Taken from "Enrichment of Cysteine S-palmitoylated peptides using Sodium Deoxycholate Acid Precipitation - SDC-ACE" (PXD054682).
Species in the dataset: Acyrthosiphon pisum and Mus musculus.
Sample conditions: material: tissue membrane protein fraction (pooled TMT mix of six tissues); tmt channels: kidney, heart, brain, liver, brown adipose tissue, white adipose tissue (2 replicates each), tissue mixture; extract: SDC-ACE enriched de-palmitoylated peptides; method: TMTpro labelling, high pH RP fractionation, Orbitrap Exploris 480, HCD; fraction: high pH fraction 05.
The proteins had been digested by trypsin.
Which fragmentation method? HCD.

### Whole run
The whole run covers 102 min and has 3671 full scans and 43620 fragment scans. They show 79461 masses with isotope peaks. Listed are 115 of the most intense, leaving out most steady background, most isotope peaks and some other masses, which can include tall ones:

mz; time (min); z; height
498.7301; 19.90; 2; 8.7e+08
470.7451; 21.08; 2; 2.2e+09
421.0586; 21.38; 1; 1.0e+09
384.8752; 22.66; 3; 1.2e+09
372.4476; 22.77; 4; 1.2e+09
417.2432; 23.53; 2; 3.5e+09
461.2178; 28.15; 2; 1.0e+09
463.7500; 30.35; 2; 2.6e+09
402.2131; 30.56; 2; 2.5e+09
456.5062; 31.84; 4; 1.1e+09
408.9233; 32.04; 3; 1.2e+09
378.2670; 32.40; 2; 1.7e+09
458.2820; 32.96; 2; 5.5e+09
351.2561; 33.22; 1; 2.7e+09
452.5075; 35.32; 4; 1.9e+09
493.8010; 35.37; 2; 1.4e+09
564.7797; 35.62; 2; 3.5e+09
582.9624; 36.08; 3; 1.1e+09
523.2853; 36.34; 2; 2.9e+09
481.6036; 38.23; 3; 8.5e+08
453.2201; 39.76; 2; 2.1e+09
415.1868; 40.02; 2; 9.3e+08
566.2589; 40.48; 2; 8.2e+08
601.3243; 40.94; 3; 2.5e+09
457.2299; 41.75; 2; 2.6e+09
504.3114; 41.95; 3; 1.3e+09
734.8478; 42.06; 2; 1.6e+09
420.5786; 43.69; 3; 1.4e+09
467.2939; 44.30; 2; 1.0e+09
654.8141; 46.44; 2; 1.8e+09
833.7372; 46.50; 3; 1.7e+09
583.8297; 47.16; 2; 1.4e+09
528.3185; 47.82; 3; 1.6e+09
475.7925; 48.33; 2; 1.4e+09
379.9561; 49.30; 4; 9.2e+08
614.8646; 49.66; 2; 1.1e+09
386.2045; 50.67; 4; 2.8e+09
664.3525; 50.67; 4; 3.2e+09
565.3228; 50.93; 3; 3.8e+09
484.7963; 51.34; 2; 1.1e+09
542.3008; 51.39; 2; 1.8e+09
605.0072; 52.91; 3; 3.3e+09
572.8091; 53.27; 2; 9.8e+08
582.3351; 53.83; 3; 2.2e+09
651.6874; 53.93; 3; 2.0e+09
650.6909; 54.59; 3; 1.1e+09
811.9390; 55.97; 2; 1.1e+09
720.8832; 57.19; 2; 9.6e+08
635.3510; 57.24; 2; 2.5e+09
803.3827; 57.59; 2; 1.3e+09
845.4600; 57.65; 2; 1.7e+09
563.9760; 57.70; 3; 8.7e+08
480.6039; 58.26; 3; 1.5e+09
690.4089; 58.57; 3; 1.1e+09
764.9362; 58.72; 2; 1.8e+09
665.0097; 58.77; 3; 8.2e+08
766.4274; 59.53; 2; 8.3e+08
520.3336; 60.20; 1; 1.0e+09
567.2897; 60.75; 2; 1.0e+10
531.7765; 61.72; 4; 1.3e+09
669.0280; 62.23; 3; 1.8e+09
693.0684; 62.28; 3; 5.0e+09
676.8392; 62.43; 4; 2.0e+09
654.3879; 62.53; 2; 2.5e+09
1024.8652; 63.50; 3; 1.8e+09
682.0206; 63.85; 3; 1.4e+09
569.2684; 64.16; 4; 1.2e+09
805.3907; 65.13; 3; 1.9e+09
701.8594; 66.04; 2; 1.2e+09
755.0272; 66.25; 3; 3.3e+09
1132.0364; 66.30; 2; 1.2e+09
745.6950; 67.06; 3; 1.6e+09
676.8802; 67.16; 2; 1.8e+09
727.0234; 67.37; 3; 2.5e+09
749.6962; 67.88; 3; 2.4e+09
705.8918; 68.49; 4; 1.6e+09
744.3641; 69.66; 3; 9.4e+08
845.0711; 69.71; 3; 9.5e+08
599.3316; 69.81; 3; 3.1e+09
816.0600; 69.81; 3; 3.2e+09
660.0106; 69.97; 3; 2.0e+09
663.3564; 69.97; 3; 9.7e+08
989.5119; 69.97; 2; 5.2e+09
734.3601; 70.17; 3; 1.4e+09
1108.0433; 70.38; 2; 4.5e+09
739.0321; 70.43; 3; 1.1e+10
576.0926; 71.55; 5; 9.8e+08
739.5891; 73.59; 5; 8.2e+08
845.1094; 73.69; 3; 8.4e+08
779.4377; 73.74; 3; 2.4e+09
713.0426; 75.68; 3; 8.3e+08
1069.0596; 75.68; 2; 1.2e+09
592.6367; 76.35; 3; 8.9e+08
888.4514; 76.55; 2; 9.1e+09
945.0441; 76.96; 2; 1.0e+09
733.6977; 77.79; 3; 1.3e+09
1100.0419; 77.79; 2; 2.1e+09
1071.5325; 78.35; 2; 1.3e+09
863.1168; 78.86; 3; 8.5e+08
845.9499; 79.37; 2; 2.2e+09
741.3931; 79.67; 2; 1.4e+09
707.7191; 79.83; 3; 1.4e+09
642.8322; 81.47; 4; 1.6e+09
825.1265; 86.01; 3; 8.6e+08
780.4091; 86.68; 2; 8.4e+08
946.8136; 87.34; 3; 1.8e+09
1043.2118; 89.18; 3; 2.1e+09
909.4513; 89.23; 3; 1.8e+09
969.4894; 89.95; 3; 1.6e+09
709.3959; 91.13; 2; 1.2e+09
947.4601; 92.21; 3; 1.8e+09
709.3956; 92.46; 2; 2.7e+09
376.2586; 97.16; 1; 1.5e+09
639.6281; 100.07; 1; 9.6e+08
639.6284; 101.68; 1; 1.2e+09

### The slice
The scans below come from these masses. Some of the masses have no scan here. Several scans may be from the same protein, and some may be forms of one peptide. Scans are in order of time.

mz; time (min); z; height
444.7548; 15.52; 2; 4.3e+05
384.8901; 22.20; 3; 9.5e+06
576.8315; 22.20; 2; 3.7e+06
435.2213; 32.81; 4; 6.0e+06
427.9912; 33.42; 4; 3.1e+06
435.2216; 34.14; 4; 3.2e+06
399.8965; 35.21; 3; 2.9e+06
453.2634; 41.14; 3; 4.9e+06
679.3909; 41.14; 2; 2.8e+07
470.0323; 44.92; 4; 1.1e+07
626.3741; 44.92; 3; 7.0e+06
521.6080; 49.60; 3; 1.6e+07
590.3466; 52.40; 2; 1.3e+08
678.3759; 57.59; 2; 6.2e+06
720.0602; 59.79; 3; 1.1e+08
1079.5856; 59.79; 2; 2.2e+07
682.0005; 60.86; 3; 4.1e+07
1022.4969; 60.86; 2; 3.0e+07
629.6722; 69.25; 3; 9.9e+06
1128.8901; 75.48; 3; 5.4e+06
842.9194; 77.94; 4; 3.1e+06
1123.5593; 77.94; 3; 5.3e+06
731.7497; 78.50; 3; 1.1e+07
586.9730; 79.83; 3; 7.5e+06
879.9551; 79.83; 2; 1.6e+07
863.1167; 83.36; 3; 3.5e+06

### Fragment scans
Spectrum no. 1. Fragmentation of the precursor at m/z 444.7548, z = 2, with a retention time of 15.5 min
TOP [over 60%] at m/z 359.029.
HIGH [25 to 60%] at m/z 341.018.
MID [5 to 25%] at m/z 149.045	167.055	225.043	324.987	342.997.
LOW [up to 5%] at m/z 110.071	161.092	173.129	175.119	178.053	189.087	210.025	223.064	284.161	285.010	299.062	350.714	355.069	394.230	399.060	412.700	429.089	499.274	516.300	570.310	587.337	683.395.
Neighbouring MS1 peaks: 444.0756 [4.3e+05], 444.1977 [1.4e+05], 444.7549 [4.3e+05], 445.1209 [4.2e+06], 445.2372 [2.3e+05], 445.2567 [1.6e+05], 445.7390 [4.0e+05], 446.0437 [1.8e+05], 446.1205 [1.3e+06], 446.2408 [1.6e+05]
Suggested sequence: TSLAGAGRR (probable)
From: Myosin-binding protein C, cardiac-type (Mybpc3, O70468)
Peak assignments:
175.119: y1
516.300: y5
587.337: y6
350.714: y7++
394.230: y8++
189.087: b2
499.274: y5-NH3
570.310: y6-NH3
683.395: y7-NH3
284.161: b3-H2O
161.092: a2

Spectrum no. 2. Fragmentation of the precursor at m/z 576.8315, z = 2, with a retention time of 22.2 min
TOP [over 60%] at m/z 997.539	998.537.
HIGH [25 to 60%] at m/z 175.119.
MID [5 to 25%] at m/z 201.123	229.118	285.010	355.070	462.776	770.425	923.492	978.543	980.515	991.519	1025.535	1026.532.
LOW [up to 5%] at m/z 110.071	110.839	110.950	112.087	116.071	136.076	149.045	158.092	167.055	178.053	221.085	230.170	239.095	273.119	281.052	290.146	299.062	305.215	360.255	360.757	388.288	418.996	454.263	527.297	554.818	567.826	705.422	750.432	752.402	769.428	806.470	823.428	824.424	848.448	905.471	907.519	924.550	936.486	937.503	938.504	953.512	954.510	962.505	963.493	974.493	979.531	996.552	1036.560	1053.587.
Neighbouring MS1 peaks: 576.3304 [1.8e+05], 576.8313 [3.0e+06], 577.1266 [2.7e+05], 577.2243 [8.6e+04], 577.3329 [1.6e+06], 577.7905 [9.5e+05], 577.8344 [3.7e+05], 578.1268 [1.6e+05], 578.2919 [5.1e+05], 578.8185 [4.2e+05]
Suggested sequence: VETTK(tmtpro)DR (probable)
From: Myosin-binding protein C, cardiac-type (Mybpc3, O70468) (or a close relative)
Peak assignments:
175.119: y1
290.146: y2
924.550: y5
462.776: y5++
1053.587: y6
527.297: y6++
229.118: b2
978.543: b6
158.092: y1-NH3
273.119: y2-NH3
705.422: y3-NH3
806.470: y4-NH3
907.519: y5-NH3
454.263: y5-NH3++
1036.560: y6-NH3
201.123: a2
567.826: parent-H2O++
112.087: immonium R-NH3
305.215: tag ion

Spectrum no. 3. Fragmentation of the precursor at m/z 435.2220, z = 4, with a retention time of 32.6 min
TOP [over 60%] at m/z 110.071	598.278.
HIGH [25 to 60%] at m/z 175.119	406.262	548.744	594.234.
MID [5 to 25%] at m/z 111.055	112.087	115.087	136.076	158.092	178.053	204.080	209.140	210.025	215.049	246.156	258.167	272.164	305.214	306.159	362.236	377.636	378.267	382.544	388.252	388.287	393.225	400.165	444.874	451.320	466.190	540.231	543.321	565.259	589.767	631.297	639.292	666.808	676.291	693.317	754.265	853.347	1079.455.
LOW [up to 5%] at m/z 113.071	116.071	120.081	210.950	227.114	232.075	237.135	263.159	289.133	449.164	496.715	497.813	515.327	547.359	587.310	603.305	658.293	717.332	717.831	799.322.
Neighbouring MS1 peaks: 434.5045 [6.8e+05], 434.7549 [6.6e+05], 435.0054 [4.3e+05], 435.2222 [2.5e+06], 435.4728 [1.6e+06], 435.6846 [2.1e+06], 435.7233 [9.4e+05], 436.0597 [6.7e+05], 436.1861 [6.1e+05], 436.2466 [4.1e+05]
Suggested sequence: (tmtpro)-THVSRC(cam)QVC(cam)MR (confident)
From: Collagen alpha-1(IV) chain (Col4a1, P02463)
Peak assignments:
175.119: y1
306.159: y2
466.190: y3
565.259: y4
693.317: y5
853.347: y6
548.744: y8++
598.278: y9++
666.808: y10++
444.874: y10+++
406.262: b1
543.321: b2
272.164: b2++
587.310: b7++
158.092: y1-NH3
289.133: y2-NH3
449.164: y3-NH3
676.291: y5-NH3
496.715: y7-NH3++
1079.455: y8-NH3
540.231: y8-NH3++
589.767: y9-NH3++
658.293: y10-NH3++
263.159: b2-H2O++
378.267: a1
515.327: a2
209.140: internal HV-CO
237.135: internal HV
110.071: immonium H
112.087: immonium R-NH3
305.214: tag ion

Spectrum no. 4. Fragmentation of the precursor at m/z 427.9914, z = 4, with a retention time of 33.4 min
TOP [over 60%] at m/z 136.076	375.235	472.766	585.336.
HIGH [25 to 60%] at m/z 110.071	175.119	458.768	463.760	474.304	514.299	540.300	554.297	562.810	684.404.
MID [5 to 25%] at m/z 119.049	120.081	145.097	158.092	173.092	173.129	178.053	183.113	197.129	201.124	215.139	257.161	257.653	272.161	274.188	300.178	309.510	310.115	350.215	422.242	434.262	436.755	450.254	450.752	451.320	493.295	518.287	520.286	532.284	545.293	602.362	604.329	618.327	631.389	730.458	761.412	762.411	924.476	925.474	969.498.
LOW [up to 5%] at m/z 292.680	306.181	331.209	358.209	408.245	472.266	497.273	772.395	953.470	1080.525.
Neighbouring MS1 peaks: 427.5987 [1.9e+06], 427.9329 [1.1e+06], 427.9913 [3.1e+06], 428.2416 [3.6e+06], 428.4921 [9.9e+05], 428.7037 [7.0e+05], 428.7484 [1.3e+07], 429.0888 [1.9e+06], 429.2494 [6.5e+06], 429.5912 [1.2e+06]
Suggested sequence: (tmtpro)-RTHSGTYQVTVR (confident)
From: Myosin-binding protein C, cardiac-type (Mybpc3, O70468)
Peak assignments:
175.119: y1
274.188: y2
375.235: y3
474.304: y4
602.362: y5
350.215: b3++
422.242: b5++
472.766: b6++
554.297: b7++
618.327: b8++
158.092: y1-NH3
257.161: y2-NH3
358.209: y3-NH3
585.336: y5-NH3
292.680: y5-H2O++
463.760: b6-H2O++
545.293: b7-H2O++
173.129: internal VT-CO
183.113: internal VT-H2O
201.124: internal VT
110.071: immonium H
136.076: immonium Y

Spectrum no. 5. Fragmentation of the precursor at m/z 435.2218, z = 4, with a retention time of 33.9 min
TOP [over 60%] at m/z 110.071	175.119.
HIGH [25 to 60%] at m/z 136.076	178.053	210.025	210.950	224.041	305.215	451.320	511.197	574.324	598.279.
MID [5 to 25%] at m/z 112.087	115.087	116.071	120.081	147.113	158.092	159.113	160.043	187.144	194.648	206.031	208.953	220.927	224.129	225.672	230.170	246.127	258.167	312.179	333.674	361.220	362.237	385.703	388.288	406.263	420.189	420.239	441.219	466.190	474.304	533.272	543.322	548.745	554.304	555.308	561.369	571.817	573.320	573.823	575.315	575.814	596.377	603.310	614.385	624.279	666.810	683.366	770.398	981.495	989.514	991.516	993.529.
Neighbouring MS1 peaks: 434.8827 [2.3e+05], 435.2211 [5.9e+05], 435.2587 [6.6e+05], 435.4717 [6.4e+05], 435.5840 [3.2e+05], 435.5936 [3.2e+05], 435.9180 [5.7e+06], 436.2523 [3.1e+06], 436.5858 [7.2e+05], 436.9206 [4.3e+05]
Same precursor as scan 3. The peaks in common include scan 3's b1, b2, y1, y3, y8++, y9++ and y10++.
Suggested sequence: (tmtpro)-THVSRC(cam)QVC(cam)MR (confident)
From: Collagen alpha-1(IV) chain (Col4a1, P02463)
Peak assignments:
175.119: y1
466.190: y3
548.745: y8++
598.279: y9++
666.810: y10++
406.263: b1
543.322: b2
158.092: y1-NH3
110.071: immonium H
112.087: immonium R-NH3
305.215: tag ion

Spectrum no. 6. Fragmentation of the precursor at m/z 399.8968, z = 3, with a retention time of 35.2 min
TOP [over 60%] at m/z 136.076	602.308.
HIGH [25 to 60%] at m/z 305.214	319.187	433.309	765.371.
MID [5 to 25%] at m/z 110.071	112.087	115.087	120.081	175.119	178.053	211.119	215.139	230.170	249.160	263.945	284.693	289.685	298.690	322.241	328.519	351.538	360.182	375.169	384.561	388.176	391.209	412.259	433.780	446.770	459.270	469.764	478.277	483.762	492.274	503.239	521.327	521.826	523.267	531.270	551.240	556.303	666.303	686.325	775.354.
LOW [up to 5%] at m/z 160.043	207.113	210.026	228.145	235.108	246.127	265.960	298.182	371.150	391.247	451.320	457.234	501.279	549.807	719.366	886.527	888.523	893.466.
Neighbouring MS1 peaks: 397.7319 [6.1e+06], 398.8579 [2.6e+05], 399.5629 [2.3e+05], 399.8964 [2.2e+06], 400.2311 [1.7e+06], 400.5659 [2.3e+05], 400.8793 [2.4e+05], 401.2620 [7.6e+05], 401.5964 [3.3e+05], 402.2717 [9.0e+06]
Suggested sequence: (tmtpro)-KYARC(cam)PV (likely) or K(tmtpro)YARC(cam)PV (unlikely)
From: Hydroxymethylglutaryl-CoA synthase, mitochondrial (Hmgcs2, P54869)
Peak assignments for the first candidate:
215.139: y2
375.169: y3
531.270: y4
602.308: y5
765.371: y6
433.309: b1
298.690: b2++
412.259: b4++
492.274: b5++
289.685: b2-H2O++
483.762: b5-NH3++
207.113: internal YA-CO
228.145: internal AR
235.108: internal YA
388.176: internal ARC(cam)
391.209: internal YAR
551.240: internal YARC(cam)
112.087: immonium R-NH3
136.076: immonium Y
305.214: tag ion

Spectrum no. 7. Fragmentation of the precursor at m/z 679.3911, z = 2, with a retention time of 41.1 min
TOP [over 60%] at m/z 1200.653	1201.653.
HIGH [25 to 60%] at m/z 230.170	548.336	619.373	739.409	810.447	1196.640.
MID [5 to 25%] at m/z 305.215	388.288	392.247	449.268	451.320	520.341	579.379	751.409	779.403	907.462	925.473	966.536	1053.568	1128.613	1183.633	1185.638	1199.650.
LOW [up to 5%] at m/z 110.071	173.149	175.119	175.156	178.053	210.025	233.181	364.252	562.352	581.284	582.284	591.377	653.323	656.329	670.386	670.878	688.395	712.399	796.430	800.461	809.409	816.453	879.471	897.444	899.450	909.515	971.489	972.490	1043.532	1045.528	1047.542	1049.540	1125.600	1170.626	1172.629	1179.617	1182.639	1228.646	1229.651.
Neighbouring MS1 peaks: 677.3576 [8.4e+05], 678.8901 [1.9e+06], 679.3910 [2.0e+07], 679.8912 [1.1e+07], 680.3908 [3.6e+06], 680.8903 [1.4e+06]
Suggested sequence: (tmtpro)-SGVAC(cam)QK(tmtpro) (confident)
From: Plasminogen (Plg, P20918)
Peak assignments:
451.320: y1
579.379: y2
739.409: y3
810.447: y4
909.515: y5
966.536: y6
392.247: b1
449.268: b2
548.336: b3
619.373: b4
779.403: b5
907.462: b6
562.352: y2-NH3
364.252: a1
520.341: a3
591.377: a4
751.409: a5
879.471: a6
670.386: parent-H2O++
670.878: parent-NH3++
305.215: tag ion

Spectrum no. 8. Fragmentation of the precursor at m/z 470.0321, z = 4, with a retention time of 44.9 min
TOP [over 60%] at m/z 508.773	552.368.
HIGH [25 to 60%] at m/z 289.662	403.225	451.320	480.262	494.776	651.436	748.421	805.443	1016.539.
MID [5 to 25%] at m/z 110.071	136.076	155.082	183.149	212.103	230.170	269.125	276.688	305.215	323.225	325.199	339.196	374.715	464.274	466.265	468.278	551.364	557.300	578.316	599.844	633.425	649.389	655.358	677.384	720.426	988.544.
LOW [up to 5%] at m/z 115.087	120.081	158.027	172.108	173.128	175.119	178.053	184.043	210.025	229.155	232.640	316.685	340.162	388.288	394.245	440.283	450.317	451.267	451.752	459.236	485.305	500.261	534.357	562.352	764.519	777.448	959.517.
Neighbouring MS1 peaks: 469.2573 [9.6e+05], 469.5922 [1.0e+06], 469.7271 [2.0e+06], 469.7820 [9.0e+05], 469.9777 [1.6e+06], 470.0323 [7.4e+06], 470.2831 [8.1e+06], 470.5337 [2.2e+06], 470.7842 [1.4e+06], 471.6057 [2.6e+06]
Suggested sequence: VRAHNVAGPGGPIVTK(tmtpro) (confident)
From: Myosin-binding protein C, cardiac-type (Mybpc3, O70468)
Peak assignments:
451.320: y1
552.368: y2
276.688: y2++
651.436: y3
764.519: y4
464.274: b4
232.640: b4++
578.316: b5
289.662: b5++
677.384: b6
339.196: b6++
748.421: b7
374.715: b7++
805.443: b8
403.225: b8++
451.752: b9++
959.517: b10
480.262: b10++
1016.539: b11
508.773: b11++
557.300: b12++
534.357: y2-H2O
633.425: y3-H2O
120.081: b2-NH3++
500.261: b11-NH3++
649.389: a6
720.426: a7
777.448: a8
988.544: a11
155.082: internal GP
212.103: internal GPG
269.125: internal GPGG
110.071: immonium H
305.215: tag ion

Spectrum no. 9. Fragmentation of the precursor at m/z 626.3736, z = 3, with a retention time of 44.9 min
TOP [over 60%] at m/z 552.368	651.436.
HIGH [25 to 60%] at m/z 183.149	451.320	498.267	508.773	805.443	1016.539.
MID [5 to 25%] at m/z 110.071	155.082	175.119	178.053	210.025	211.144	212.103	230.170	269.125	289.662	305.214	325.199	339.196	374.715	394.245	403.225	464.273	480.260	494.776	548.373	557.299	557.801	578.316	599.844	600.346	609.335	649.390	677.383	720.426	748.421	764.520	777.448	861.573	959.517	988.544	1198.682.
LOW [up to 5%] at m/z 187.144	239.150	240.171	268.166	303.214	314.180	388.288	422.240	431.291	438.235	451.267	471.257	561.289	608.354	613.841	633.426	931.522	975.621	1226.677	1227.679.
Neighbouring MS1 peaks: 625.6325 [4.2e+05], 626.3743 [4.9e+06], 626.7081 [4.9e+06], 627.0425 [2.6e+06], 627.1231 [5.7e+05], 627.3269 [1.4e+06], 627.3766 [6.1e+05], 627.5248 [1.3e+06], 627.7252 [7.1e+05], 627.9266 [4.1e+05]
The same neutral mass as scan 8, in a different charge state and at about the same time. Shared peaks include that scan's b10++, b11, b11++, b12++, y1, y2, y3 and y4.
Suggested sequence: VRAHNVAGPGGPIVTK(tmtpro) (confident)
From: Myosin-binding protein C, cardiac-type (Mybpc3, O70468)
Peak assignments:
451.320: y1
552.368: y2
651.436: y3
764.520: y4
861.573: y5
431.291: y5++
975.621: y7
464.273: b4
578.316: b5
289.662: b5++
677.383: b6
339.196: b6++
748.421: b7
374.715: b7++
805.443: b8
403.225: b8++
959.517: b10
480.260: b10++
1016.539: b11
508.773: b11++
557.299: b12++
1226.677: b13
613.841: b13++
633.426: y3-H2O
239.150: b2-NH3
561.289: b5-NH3
471.257: b10-H2O++
649.390: a6
720.426: a7
777.448: a8
931.522: a10
988.544: a11
1198.682: a13
155.082: internal GP
183.149: internal PI-CO
211.144: internal PI
212.103: internal GPG
268.166: internal GPI
269.125: internal GPGG
422.240: internal PGGPI
110.071: immonium H
305.214: tag ion
557.801: b12++ 13C
1227.679: b13 13C

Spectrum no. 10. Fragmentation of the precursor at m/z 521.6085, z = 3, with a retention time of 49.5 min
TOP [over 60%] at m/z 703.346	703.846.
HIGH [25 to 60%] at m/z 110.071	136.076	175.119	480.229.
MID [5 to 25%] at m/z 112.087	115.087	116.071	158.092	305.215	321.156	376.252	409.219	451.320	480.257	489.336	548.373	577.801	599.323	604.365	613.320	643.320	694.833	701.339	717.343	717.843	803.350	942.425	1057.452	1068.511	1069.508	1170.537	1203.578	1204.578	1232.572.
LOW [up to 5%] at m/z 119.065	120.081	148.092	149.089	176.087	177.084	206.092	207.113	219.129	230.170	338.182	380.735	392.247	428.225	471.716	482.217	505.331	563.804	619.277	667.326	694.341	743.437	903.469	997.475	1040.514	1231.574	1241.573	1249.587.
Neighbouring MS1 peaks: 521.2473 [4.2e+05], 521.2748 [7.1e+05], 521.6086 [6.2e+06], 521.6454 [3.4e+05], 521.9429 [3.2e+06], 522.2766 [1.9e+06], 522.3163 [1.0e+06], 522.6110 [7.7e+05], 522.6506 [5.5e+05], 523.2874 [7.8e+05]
Suggested sequence: (tmtpro)-ALDRC(cam)YAAYR (confident)
From: Hydroxymethylglutaryl-CoA synthase, mitochondrial (Hmgcs2, P54869)
Peak assignments:
175.119: y1
338.182: y2
409.219: y3
480.257: y4
643.320: y5
803.350: y6
480.229: y7++
376.252: b1
489.336: b2
604.365: b3
380.735: b4++
577.801: b7++
613.320: b8++
158.092: y1-NH3
321.156: y2-NH3
942.425: y7-NH3
471.716: y7-NH3++
1057.452: y8-NH3
1170.537: y9-NH3
743.437: b4-NH3
903.469: b5-NH3
112.087: immonium R-NH3
136.076: immonium Y
305.215: tag ion

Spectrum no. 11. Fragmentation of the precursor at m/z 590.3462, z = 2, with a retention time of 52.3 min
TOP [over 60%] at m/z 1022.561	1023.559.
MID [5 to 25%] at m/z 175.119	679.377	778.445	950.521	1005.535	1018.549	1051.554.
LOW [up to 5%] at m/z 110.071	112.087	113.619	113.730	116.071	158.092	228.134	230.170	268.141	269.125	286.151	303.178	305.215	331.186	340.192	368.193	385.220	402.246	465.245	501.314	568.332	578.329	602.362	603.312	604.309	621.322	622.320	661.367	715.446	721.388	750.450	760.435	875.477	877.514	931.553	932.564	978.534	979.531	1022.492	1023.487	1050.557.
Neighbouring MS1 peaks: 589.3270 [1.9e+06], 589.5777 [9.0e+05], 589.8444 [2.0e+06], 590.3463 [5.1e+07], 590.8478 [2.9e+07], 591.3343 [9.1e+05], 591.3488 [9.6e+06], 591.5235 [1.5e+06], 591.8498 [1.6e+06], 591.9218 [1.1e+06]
Suggested sequence: (tmtpro)-C(cam)LTVVQR (confident)
From: Hydroxymethylglutaryl-CoA synthase, mitochondrial (Hmgcs2, P54869)
Peak assignments:
175.119: y1
303.178: y2
402.246: y3
501.314: y4
602.362: y5
715.446: y6
465.245: b1
578.329: b2
679.377: b3
778.445: b4
877.514: b5
158.092: y1-NH3
286.151: y2-NH3
385.220: y3-NH3
661.367: b3-H2O
760.435: b4-H2O
750.450: a4
112.087: immonium R-NH3
305.215: tag ion

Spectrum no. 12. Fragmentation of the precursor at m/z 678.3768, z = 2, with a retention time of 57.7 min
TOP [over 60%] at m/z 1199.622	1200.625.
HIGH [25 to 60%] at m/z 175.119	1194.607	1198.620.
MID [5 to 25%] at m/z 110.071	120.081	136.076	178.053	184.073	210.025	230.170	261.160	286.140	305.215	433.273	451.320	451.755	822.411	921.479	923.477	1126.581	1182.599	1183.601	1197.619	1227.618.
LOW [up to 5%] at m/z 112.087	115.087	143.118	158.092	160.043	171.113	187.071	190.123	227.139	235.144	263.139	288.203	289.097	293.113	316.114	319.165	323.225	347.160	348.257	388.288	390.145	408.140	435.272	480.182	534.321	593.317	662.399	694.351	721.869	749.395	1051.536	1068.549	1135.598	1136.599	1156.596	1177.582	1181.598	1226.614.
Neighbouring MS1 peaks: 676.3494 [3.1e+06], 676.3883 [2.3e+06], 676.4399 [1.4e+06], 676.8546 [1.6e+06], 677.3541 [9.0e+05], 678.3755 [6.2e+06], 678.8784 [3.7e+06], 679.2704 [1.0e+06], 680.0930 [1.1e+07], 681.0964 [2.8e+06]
Suggested sequence: (tmtpro)-QTC(cam)QVFLR (confident)
From: Apoptosis-resistant E3 ubiquitin protein ligase 1 (Arel1, Q8CHG5)
Peak assignments:
175.119: y1
288.203: y2
435.272: y3
662.399: y5
923.477: y7
433.273: b1
534.321: b2
694.351: b3
822.411: b4
921.479: b5
1068.549: b6
158.092: y1-NH3
112.087: immonium R-NH3
120.081: immonium F
305.215: tag ion

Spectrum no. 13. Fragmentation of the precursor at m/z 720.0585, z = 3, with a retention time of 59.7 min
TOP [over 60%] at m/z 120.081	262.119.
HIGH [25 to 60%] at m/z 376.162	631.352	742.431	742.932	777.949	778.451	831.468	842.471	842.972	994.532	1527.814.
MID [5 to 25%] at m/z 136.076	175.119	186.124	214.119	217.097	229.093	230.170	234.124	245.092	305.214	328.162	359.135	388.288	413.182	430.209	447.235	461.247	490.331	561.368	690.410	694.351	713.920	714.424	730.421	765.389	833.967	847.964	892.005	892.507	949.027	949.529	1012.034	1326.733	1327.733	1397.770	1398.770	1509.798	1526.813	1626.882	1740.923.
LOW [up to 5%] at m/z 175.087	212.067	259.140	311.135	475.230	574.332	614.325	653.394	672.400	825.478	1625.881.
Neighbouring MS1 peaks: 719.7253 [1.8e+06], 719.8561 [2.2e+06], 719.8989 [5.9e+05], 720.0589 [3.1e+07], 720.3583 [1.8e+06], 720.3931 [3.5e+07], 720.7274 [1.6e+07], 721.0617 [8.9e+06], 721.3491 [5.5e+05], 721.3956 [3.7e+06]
Suggested sequence: FNNVEAGK(tmtpro)YTVGLGQTR (confident)
From: Hydroxymethylglutaryl-CoA synthase, mitochondrial (Hmgcs2, P54869)
Peak assignments:
175.119: y1
461.247: y4
574.332: y5
631.352: y6
730.421: y7
831.468: y8
994.532: y9
713.920: y10++
742.431: y11++
777.949: y12++
842.471: y13++
892.005: y14++
949.027: y15++
262.119: b2
376.162: b3
475.230: b4
1527.814: b11
259.140: y2-NH3
614.325: y6-NH3
245.092: b2-NH3
359.135: b3-NH3
1509.798: b11-H2O
234.124: a2
447.235: a4
186.124: internal NV-CO
214.119: internal NV
229.093: internal NN
328.162: internal NNV
490.331: internal GK(tmtpro)
561.368: internal AGK(tmtpro)
653.394: internal GK(tmtpro)Y
690.410: internal EAGK(tmtpro)
120.081: immonium F
136.076: immonium Y
305.214: tag ion
714.424: y10++ 13C
742.932: y11++ 13C
778.451: y12++ 13C
842.972: y13++ 13C
892.507: y14++ 13C
949.529: y15++ 13C

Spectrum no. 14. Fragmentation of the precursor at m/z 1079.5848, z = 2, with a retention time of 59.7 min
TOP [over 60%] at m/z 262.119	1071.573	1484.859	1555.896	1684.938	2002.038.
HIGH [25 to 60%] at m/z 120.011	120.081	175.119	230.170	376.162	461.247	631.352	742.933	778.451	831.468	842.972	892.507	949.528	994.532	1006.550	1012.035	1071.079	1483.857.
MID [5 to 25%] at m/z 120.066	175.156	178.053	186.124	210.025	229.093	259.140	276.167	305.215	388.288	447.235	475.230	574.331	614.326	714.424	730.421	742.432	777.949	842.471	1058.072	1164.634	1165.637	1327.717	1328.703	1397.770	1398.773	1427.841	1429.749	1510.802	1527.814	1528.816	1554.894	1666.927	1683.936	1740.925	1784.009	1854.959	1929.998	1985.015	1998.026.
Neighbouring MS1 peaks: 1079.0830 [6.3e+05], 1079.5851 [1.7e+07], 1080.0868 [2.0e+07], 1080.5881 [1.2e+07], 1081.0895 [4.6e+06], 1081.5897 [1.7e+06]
Same neutral mass as scan 13, in a different charge state and at about the same time. Recurring here: that scan's y5, y6, y7, y8, y9, y11++, y12++ and y13++.
Suggested sequence: FNNVEAGK(tmtpro)YTVGLGQTR (confident)
From: Hydroxymethylglutaryl-CoA synthase, mitochondrial (Hmgcs2, P54869)
Peak assignments:
175.119: y1
276.167: y2
461.247: y4
574.331: y5
631.352: y6
730.421: y7
831.468: y8
994.532: y9
1483.857: y11
742.432: y11++
1554.894: y12
777.949: y12++
1683.936: y13
842.471: y13++
262.119: b2
376.162: b3
475.230: b4
1164.634: b8
1527.814: b11
259.140: y2-NH3
614.326: y6-NH3
447.235: a4
1071.079: parent-NH3++
120.081: immonium F
305.215: tag ion
1071.573: parent-NH3++ 13C
1165.637: b8 13C
1528.816: b11 13C

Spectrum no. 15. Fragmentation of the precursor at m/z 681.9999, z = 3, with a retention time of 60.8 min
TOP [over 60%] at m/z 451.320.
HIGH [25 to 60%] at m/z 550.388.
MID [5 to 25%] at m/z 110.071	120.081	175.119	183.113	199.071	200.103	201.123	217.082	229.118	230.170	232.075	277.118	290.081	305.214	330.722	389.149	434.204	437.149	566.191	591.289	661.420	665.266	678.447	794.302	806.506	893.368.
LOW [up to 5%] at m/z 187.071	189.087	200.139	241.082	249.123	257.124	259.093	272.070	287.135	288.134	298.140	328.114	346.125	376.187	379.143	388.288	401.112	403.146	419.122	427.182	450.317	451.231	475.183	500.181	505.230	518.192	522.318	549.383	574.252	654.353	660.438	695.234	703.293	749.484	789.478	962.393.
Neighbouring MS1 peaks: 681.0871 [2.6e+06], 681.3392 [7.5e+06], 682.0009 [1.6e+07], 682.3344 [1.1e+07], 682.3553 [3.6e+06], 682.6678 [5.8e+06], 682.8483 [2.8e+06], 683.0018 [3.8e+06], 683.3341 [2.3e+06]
Suggested sequence: VEFEC(cam)EVSEEGAQVK(tmtpro) (confident)
From: Myosin-binding protein C, cardiac-type (Mybpc3, O70468)
Peak assignments:
451.320: y1
550.388: y2
678.447: y3
749.484: y4
806.506: y5
229.118: b2
376.187: b3
505.230: b4
665.266: b5
794.302: b6
893.368: b7
660.438: y3-H2O
661.420: y3-NH3
789.478: y5-NH3
962.393: b8-H2O
201.123: a2
187.071: internal EG
189.087: internal SE-CO
199.071: internal SE-H2O
200.103: internal AQ
217.082: internal SE
241.082: internal EE-H2O
249.123: internal EF-CO
257.124: internal GAQ
259.093: internal EE
272.070: internal EC(cam)-H2O
277.118: internal EF
290.081: internal EC(cam)
328.114: internal SEE-H2O
346.125: internal SEE
389.149: internal C(cam)EV
401.112: internal EC(cam)E-H2O
403.146: internal SEEG
419.122: internal EC(cam)E
437.149: internal FEC(cam)
518.192: internal EC(cam)EV
566.191: internal EFEC(cam)
120.081: immonium F
305.214: tag ion

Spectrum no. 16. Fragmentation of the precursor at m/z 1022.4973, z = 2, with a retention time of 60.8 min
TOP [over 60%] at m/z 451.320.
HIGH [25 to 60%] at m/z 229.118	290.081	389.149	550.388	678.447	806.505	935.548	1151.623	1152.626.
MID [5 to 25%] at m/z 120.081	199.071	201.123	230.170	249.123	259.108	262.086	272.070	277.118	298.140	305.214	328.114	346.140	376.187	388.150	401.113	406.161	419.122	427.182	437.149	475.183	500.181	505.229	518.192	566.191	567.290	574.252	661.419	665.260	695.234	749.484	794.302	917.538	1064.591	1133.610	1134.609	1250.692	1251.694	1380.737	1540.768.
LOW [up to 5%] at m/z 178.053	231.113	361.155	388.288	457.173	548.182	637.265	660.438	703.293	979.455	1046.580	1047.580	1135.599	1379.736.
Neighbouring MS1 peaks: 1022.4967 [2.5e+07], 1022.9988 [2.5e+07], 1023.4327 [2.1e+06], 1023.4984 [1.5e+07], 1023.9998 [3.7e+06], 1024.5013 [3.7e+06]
Same neutral mass as scan 15, at another charge and at about the same time. Recurring here: that scan's b4, b5, b6, y1, y2, y3, y4 and y5.
Suggested sequence: VEFEC(cam)EVSEEGAQVK(tmtpro) (confident)
From: Myosin-binding protein C, cardiac-type (Mybpc3, O70468)
Peak assignments:
451.320: y1
550.388: y2
678.447: y3
749.484: y4
806.505: y5
935.548: y6
1064.591: y7
1151.623: y8
1250.692: y9
1379.736: y10
229.118: b2
376.187: b3
505.229: b4
665.260: b5
794.302: b6
660.438: y3-H2O
661.419: y3-NH3
917.538: y6-H2O
1046.580: y7-H2O
1133.610: y8-H2O
201.123: a2
637.265: a5
249.123: internal EF-CO
259.108: internal EF-H2O
262.086: internal EC(cam)-CO
272.070: internal EC(cam)-H2O
277.118: internal EF
290.081: internal EC(cam)
388.150: internal EFE-H2O
389.149: internal C(cam)EV
401.113: internal EC(cam)E-H2O
406.161: internal EFE
419.122: internal EC(cam)E
437.149: internal FEC(cam)
518.192: internal EC(cam)EV
566.191: internal EFEC(cam)
120.081: immonium F
305.214: tag ion
1047.580: y7-H2O 13C
1152.626: y8 13C
1251.694: y9 13C
1380.737: y10 13C

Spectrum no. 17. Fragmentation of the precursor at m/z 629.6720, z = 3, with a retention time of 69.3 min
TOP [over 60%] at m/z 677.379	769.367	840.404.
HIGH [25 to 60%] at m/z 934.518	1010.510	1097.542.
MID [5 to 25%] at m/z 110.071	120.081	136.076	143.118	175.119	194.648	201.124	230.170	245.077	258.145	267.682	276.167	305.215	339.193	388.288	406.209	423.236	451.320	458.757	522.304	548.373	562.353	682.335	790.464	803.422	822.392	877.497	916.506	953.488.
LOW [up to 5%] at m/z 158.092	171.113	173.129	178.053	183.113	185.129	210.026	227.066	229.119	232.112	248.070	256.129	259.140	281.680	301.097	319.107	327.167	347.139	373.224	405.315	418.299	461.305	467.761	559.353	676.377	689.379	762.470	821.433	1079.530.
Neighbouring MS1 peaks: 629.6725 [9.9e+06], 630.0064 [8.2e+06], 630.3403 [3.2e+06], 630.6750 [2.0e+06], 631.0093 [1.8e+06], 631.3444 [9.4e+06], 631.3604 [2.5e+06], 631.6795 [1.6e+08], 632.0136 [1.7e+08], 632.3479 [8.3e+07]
Suggested sequence: K(tmtpro)EDISGIASC(cam)VFTR (likely) or (tmtpro)-KEDISGIASC(cam)VFTR (unlikely)
From: Lethal(2) giant larvae protein homolog 1 (Llgl1, Q80Y17)
Peak assignments for the first candidate:
175.119: y1
276.167: y2
423.236: y3
522.304: y4
682.335: y5
769.367: y6
840.404: y7
953.488: y8
1010.510: y9
1097.542: y10
562.353: b2
281.680: b2++
677.379: b3
339.193: b3++
790.464: b4
877.497: b5
934.518: b6
467.761: b6++
158.092: y1-NH3
259.140: y2-NH3
406.209: y3-NH3
822.392: y7-H2O
1079.530: y10-H2O
916.506: b6-H2O
458.757: b6-H2O++
405.315: a1
762.470: a4
143.118: internal GI-CO
171.113: internal GI
173.129: internal IS-CO
183.113: internal IS-H2O
185.129: internal IA
201.124: internal IS
227.066: internal ED-H2O
229.119: internal DI
245.077: internal ED
248.070: internal SC(cam)
258.145: internal ISG
301.097: internal ASC(cam)-H2O
319.107: internal ASC(cam)
347.139: internal SC(cam)V
120.081: immonium F
305.215: tag ion

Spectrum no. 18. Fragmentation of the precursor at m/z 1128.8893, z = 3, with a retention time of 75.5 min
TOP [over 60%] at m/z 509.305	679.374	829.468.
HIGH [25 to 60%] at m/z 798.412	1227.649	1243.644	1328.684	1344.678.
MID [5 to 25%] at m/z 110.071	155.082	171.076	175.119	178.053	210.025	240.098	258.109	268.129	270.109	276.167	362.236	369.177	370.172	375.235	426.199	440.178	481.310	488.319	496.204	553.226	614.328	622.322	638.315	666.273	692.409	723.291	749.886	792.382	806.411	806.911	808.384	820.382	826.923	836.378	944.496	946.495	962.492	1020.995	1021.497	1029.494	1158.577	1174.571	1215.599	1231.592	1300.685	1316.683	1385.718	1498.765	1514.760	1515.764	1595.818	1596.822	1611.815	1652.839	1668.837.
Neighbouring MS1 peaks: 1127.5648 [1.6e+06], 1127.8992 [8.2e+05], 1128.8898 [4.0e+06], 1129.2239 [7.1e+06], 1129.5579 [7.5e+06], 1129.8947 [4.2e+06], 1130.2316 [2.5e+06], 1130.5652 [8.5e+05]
Suggested sequence: (tmtpro)-GFP(ox)GPP(ox)GP(ox)DGLP(ox)GSMGPP(ox)GTPSVDHGFLVTR (unlikely) or (tmtpro)-GFP(ox)GP(ox)P(ox)GPDGLP(ox)GSMGPP(ox)GTPSVDHGFLVTR (unlikely) or (tmtpro)-GFP(ox)GPP(ox)GP(ox)DGLPGSM(ox)GPP(ox)GTPSVDHGFLVTR (unlikely)
From: Collagen alpha-1(IV) chain (Col4a1, P02463), if the peptide is right
Peak assignments for the first candidate:
175.119: y1
276.167: y2
375.235: y3
488.319: y4
692.409: y6
829.468: y7
944.496: y8
1227.649: y11
614.328: y11++
1385.718: y13
1498.765: y14
749.886: y14++
1595.818: y15
798.412: y15++
1652.839: y16
826.923: y16++
1020.995: y20++
362.236: b1
509.305: b2
679.374: b4
946.495: b7
1174.571: b9
1231.592: b10
1344.678: b11
481.310: a2
1316.683: a11
155.082: internal GP
171.076: internal P(ox)G
240.098: internal P(ox)GS-H2O
258.109: internal P(ox)GS
268.129: internal P(ox)GP
369.177: internal PP(ox)GT
496.204: internal PP(ox)GP(ox)D
553.226: internal PP(ox)GP(ox)DG
110.071: immonium H
1021.497: y20++ 13C
1596.822: y15 13C

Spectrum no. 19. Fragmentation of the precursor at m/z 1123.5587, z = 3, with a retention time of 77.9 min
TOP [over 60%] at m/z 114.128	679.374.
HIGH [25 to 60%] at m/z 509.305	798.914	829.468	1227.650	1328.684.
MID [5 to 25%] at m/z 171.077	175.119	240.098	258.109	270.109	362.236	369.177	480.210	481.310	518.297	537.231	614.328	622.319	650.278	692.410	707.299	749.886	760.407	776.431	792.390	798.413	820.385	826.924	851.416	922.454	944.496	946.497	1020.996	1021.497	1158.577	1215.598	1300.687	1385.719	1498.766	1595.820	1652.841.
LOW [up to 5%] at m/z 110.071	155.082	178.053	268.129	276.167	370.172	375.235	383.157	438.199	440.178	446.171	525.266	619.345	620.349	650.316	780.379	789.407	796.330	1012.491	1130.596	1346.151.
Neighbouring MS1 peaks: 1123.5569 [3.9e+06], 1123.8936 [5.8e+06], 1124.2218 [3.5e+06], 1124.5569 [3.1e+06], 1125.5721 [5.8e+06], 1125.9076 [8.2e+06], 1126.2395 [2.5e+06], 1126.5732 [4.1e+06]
Suggested sequence: (tmtpro)-GFP(ox)GPP(ox)GPDGLP(ox)GSMGPP(ox)GTPSVDHGFLVTR (possible) or (tmtpro)-GFP(ox)GPP(ox)GPDGLPGSM(ox)GPP(ox)GTPSVDHGFLVTR (unlikely)
From: Collagen alpha-1(IV) chain (Col4a1, P02463), if the peptide is right
Peak assignments for the first candidate:
175.119: y1
276.167: y2
375.235: y3
692.410: y6
829.468: y7
944.496: y8
1130.596: y10
1227.650: y11
614.328: y11++
1385.719: y13
749.886: y14++
1595.820: y15
798.413: y15++
1652.841: y16
826.924: y16++
1020.996: y20++
362.236: b1
509.305: b2
679.374: b4
776.431: b5
946.497: b7
1158.577: b9
1215.598: b10
1328.684: b11
789.407: y15-H2O++
1012.491: y20-NH3++
481.310: a2
1300.687: a11
155.082: internal GP
171.077: internal P(ox)G
240.098: internal P(ox)GS-H2O
258.109: internal P(ox)GS
268.129: internal P(ox)GP
270.109: internal GPD
369.177: internal PP(ox)GT
383.157: internal P(ox)GPD
438.199: internal P(ox)GPP(ox)G
440.178: internal P(ox)GPDG
446.171: internal P(ox)GSMG
480.210: internal PP(ox)GPD
537.231: internal PP(ox)GPDG
110.071: immonium H
798.914: y15++ 13C
1021.497: y20++ 13C

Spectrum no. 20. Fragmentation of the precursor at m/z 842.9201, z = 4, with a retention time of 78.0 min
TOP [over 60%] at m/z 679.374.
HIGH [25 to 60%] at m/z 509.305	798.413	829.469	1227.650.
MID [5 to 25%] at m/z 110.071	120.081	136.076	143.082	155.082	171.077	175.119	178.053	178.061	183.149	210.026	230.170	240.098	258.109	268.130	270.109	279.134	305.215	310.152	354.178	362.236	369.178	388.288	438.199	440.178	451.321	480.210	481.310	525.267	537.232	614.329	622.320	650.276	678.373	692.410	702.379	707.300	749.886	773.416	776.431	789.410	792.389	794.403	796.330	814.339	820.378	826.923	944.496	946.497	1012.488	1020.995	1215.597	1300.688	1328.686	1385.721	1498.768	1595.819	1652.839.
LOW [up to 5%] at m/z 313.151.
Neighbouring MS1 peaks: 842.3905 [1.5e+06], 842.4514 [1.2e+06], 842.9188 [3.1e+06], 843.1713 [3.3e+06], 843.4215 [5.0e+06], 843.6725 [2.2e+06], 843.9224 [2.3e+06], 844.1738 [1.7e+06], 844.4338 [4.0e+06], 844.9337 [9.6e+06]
Suggested sequence: (tmtpro)-GFP(ox)GPP(ox)GPDGLP(ox)GSMGPP(ox)GTPSVDHGFLVTR (possible) or (tmtpro)-GFP(ox)GPP(ox)GPDGLPGSM(ox)GPP(ox)GTPSVDHGFLVTR (unlikely)
From: Collagen alpha-1(IV) chain (Col4a1, P02463), if the peptide is right
Peak assignments for the first candidate:
175.119: y1
692.410: y6
829.469: y7
944.496: y8
1227.650: y11
614.329: y11++
1385.721: y13
749.886: y14++
1595.819: y15
798.413: y15++
1652.839: y16
826.923: y16++
1020.995: y20++
362.236: b1
509.305: b2
679.374: b4
776.431: b5
946.497: b7
1215.597: b10
1328.686: b11
789.410: y15-H2O++
1012.488: y20-NH3++
481.310: a2
1300.688: a11
143.082: internal P(ox)G-CO
155.082: internal GP
171.077: internal P(ox)G
240.098: internal P(ox)GS-H2O
258.109: internal P(ox)GS
268.130: internal P(ox)GP
270.109: internal GPD
369.178: internal PP(ox)GT
438.199: internal P(ox)GPP(ox)G
440.178: internal P(ox)GPDG
480.210: internal PP(ox)GPD
537.232: internal PP(ox)GPDG
110.071: immonium H
120.081: immonium F
305.215: tag ion

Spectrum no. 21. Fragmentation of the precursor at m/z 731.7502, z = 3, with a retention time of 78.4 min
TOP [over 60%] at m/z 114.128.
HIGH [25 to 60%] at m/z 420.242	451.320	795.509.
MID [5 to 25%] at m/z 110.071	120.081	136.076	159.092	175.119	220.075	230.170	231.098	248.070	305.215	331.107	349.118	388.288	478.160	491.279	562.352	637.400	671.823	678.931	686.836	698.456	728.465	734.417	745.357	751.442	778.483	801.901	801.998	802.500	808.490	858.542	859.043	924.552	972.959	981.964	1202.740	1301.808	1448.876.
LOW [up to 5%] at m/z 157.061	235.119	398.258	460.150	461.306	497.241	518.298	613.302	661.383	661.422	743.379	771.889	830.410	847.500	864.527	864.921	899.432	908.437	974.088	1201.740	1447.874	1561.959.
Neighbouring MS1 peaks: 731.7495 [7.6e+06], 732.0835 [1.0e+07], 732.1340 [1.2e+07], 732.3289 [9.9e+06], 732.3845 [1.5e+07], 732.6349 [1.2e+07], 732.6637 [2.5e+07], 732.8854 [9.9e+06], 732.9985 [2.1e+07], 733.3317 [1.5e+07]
Suggested sequence: C(cam)STELFVK(tmtpro)EPPVLITR (confident)
From: Myosin-binding protein C, cardiac-type (Mybpc3, O70468)
Peak assignments:
175.119: y1
698.456: y6
795.509: y7
398.258: y7++
924.552: y8
678.931: y9++
728.465: y10++
801.998: y11++
858.542: y12++
248.070: b2
349.118: b3
478.160: b4
778.483: y7-NH3
331.107: b3-H2O
460.150: b4-H2O
220.075: a2
661.422: internal VK(tmtpro)E
808.490: internal FVK(tmtpro)E
120.081: immonium F
305.215: tag ion
802.500: y11++ 13C
859.043: y12++ 13C

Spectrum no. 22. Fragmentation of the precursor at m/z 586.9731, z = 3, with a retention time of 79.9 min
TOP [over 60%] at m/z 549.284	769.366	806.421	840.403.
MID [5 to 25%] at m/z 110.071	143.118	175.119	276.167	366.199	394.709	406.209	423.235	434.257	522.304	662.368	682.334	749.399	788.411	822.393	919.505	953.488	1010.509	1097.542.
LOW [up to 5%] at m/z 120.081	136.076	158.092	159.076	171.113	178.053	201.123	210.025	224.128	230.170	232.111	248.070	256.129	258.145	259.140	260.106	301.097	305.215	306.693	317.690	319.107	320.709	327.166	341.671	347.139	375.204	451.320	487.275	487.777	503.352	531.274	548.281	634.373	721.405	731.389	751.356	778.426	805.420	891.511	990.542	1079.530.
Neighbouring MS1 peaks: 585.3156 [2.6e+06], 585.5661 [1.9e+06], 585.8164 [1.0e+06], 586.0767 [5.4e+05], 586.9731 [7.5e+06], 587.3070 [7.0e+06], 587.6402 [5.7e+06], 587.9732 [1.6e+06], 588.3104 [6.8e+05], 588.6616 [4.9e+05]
Suggested sequence: (tmtpro)-EDISGIASC(cam)VFTR (confident)
From: Lethal(2) giant larvae protein homolog 1 (Llgl1, Q80Y17)
Peak assignments:
175.119: y1
276.167: y2
423.235: y3
522.304: y4
682.334: y5
341.671: y5++
769.366: y6
840.403: y7
953.488: y8
1010.509: y9
1097.542: y10
434.257: b1
549.284: b2
662.368: b3
749.399: b4
806.421: b5
919.505: b6
990.542: b7
158.092: y1-NH3
259.140: y2-NH3
406.209: y3-NH3
751.356: y6-H2O
822.393: y7-H2O
1079.530: y10-H2O
531.274: b2-H2O
731.389: b4-H2O
788.411: b5-H2O
634.373: a3
721.405: a4
778.426: a5
891.511: a6
143.118: internal GI-CO
159.076: internal AS
171.113: internal GI
201.123: internal IS
232.111: internal C(cam)V-CO
248.070: internal SC(cam)
258.145: internal ISG
260.106: internal C(cam)V
301.097: internal ASC(cam)-H2O
319.107: internal ASC(cam)
347.139: internal SC(cam)V
120.081: immonium F
305.215: tag ion

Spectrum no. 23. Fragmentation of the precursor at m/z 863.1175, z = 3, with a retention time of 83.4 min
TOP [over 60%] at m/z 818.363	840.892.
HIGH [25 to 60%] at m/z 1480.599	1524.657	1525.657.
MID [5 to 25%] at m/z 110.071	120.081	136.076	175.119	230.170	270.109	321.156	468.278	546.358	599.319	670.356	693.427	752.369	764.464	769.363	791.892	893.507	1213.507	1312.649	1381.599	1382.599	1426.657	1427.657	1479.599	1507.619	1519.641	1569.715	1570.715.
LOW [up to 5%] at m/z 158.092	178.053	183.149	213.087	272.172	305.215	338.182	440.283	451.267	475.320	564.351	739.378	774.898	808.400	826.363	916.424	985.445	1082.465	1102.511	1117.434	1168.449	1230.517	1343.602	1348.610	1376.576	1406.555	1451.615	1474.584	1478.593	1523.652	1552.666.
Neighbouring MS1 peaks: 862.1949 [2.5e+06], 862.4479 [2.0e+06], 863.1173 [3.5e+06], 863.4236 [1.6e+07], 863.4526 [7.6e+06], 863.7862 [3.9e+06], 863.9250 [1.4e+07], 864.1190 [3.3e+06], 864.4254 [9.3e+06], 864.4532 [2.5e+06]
Suggested sequence: (tmtpro)-AVAFAEPDGLPIYIC(cam)HQEPR (probable)
From: Calcitonin receptor (Calcr, Q60755)
Peak assignments:
175.119: y1
272.172: y2
826.363: y6
1102.511: y8
1312.649: y10
475.320: b2
546.358: b3
693.427: b4
764.464: b5
893.507: b6
158.092: y1-NH3
110.071: immonium H
120.081: immonium F
136.076: immonium Y
305.215: tag ion

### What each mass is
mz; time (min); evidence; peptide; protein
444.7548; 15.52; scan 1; TSLAGAGRR; Mybpc3
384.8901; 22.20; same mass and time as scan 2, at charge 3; VETTK(tmtpro)DR; Mybpc3 (or a close relative)
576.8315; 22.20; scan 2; VETTK(tmtpro)DR; Mybpc3 (or a close relative)
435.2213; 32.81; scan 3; (tmtpro)-THVSRC(cam)QVC(cam)MR; Col4a1
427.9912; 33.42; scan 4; (tmtpro)-RTHSGTYQVTVR; Mybpc3
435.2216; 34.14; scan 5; (tmtpro)-THVSRC(cam)QVC(cam)MR; Col4a1
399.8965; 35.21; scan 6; (tmtpro)-KYARC(cam)PV (site uncertain); Hmgcs2
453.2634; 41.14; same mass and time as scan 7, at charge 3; (tmtpro)-SGVAC(cam)QK(tmtpro); Plg
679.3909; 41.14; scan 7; (tmtpro)-SGVAC(cam)QK(tmtpro); Plg
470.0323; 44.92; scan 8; VRAHNVAGPGGPIVTK(tmtpro); Mybpc3
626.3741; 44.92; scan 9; VRAHNVAGPGGPIVTK(tmtpro); Mybpc3
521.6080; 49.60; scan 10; (tmtpro)-ALDRC(cam)YAAYR; Hmgcs2
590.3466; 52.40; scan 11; (tmtpro)-C(cam)LTVVQR; Hmgcs2
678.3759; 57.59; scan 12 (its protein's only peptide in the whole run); (tmtpro)-QTC(cam)QVFLR; Arel1 (rests on one peptide)
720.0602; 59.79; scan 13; FNNVEAGK(tmtpro)YTVGLGQTR; Hmgcs2
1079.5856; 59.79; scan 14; FNNVEAGK(tmtpro)YTVGLGQTR; Hmgcs2
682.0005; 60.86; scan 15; VEFEC(cam)EVSEEGAQVK(tmtpro); Mybpc3
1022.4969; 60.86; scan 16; VEFEC(cam)EVSEEGAQVK(tmtpro); Mybpc3
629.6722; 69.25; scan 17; K(tmtpro)EDISGIASC(cam)VFTR (site uncertain); Llgl1
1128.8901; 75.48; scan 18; (tmtpro)-GFP(ox)GPP(ox)GP(ox)DGLP(ox)GSMGPP(ox)GTPSVDHGFLVTR (only a guess); Col4a1, if the peptide is right
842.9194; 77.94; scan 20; (tmtpro)-GFP(ox)GPP(ox)GPDGLP(ox)GSMGPP(ox)GTPSVDHGFLVTR (only a guess); Col4a1, if the peptide is right
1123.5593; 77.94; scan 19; (tmtpro)-GFP(ox)GPP(ox)GPDGLP(ox)GSMGPP(ox)GTPSVDHGFLVTR (only a guess); Col4a1, if the peptide is right
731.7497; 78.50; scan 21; C(cam)STELFVK(tmtpro)EPPVLITR; Mybpc3
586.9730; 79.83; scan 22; (tmtpro)-EDISGIASC(cam)VFTR; Llgl1
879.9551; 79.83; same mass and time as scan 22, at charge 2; (tmtpro)-EDISGIASC(cam)VFTR; Llgl1
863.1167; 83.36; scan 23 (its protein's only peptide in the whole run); (tmtpro)-AVAFAEPDGLPIYIC(cam)HQEPR; Calcr (rests on one peptide)

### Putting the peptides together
- Scans 1, 2, 4, 8, 9, 15, 16 and 21: 6 peptides of Myosin-binding protein C, cardiac-type (Mybpc3, O70468). These scans cover residues 272-280, 439-454, 467-481, 723-729, 940-955 and 1033-1044 of its 1270 residues. 1 of the peptides could also come from a close relative.
- Scans 6, 10, 11, 13 and 14: 4 peptides of Hydroxymethylglutaryl-CoA synthase, mitochondrial (Hmgcs2, P54869). These scans cover residues 76-92, 106-112, 265-274 and 502-508 of its 508 residues.
- Scans 17 and 22: 2 peptides of Lethal(2) giant larvae protein homolog 1 (Llgl1, Q80Y17). These scans cover residues 905-918 of its 1036 residues.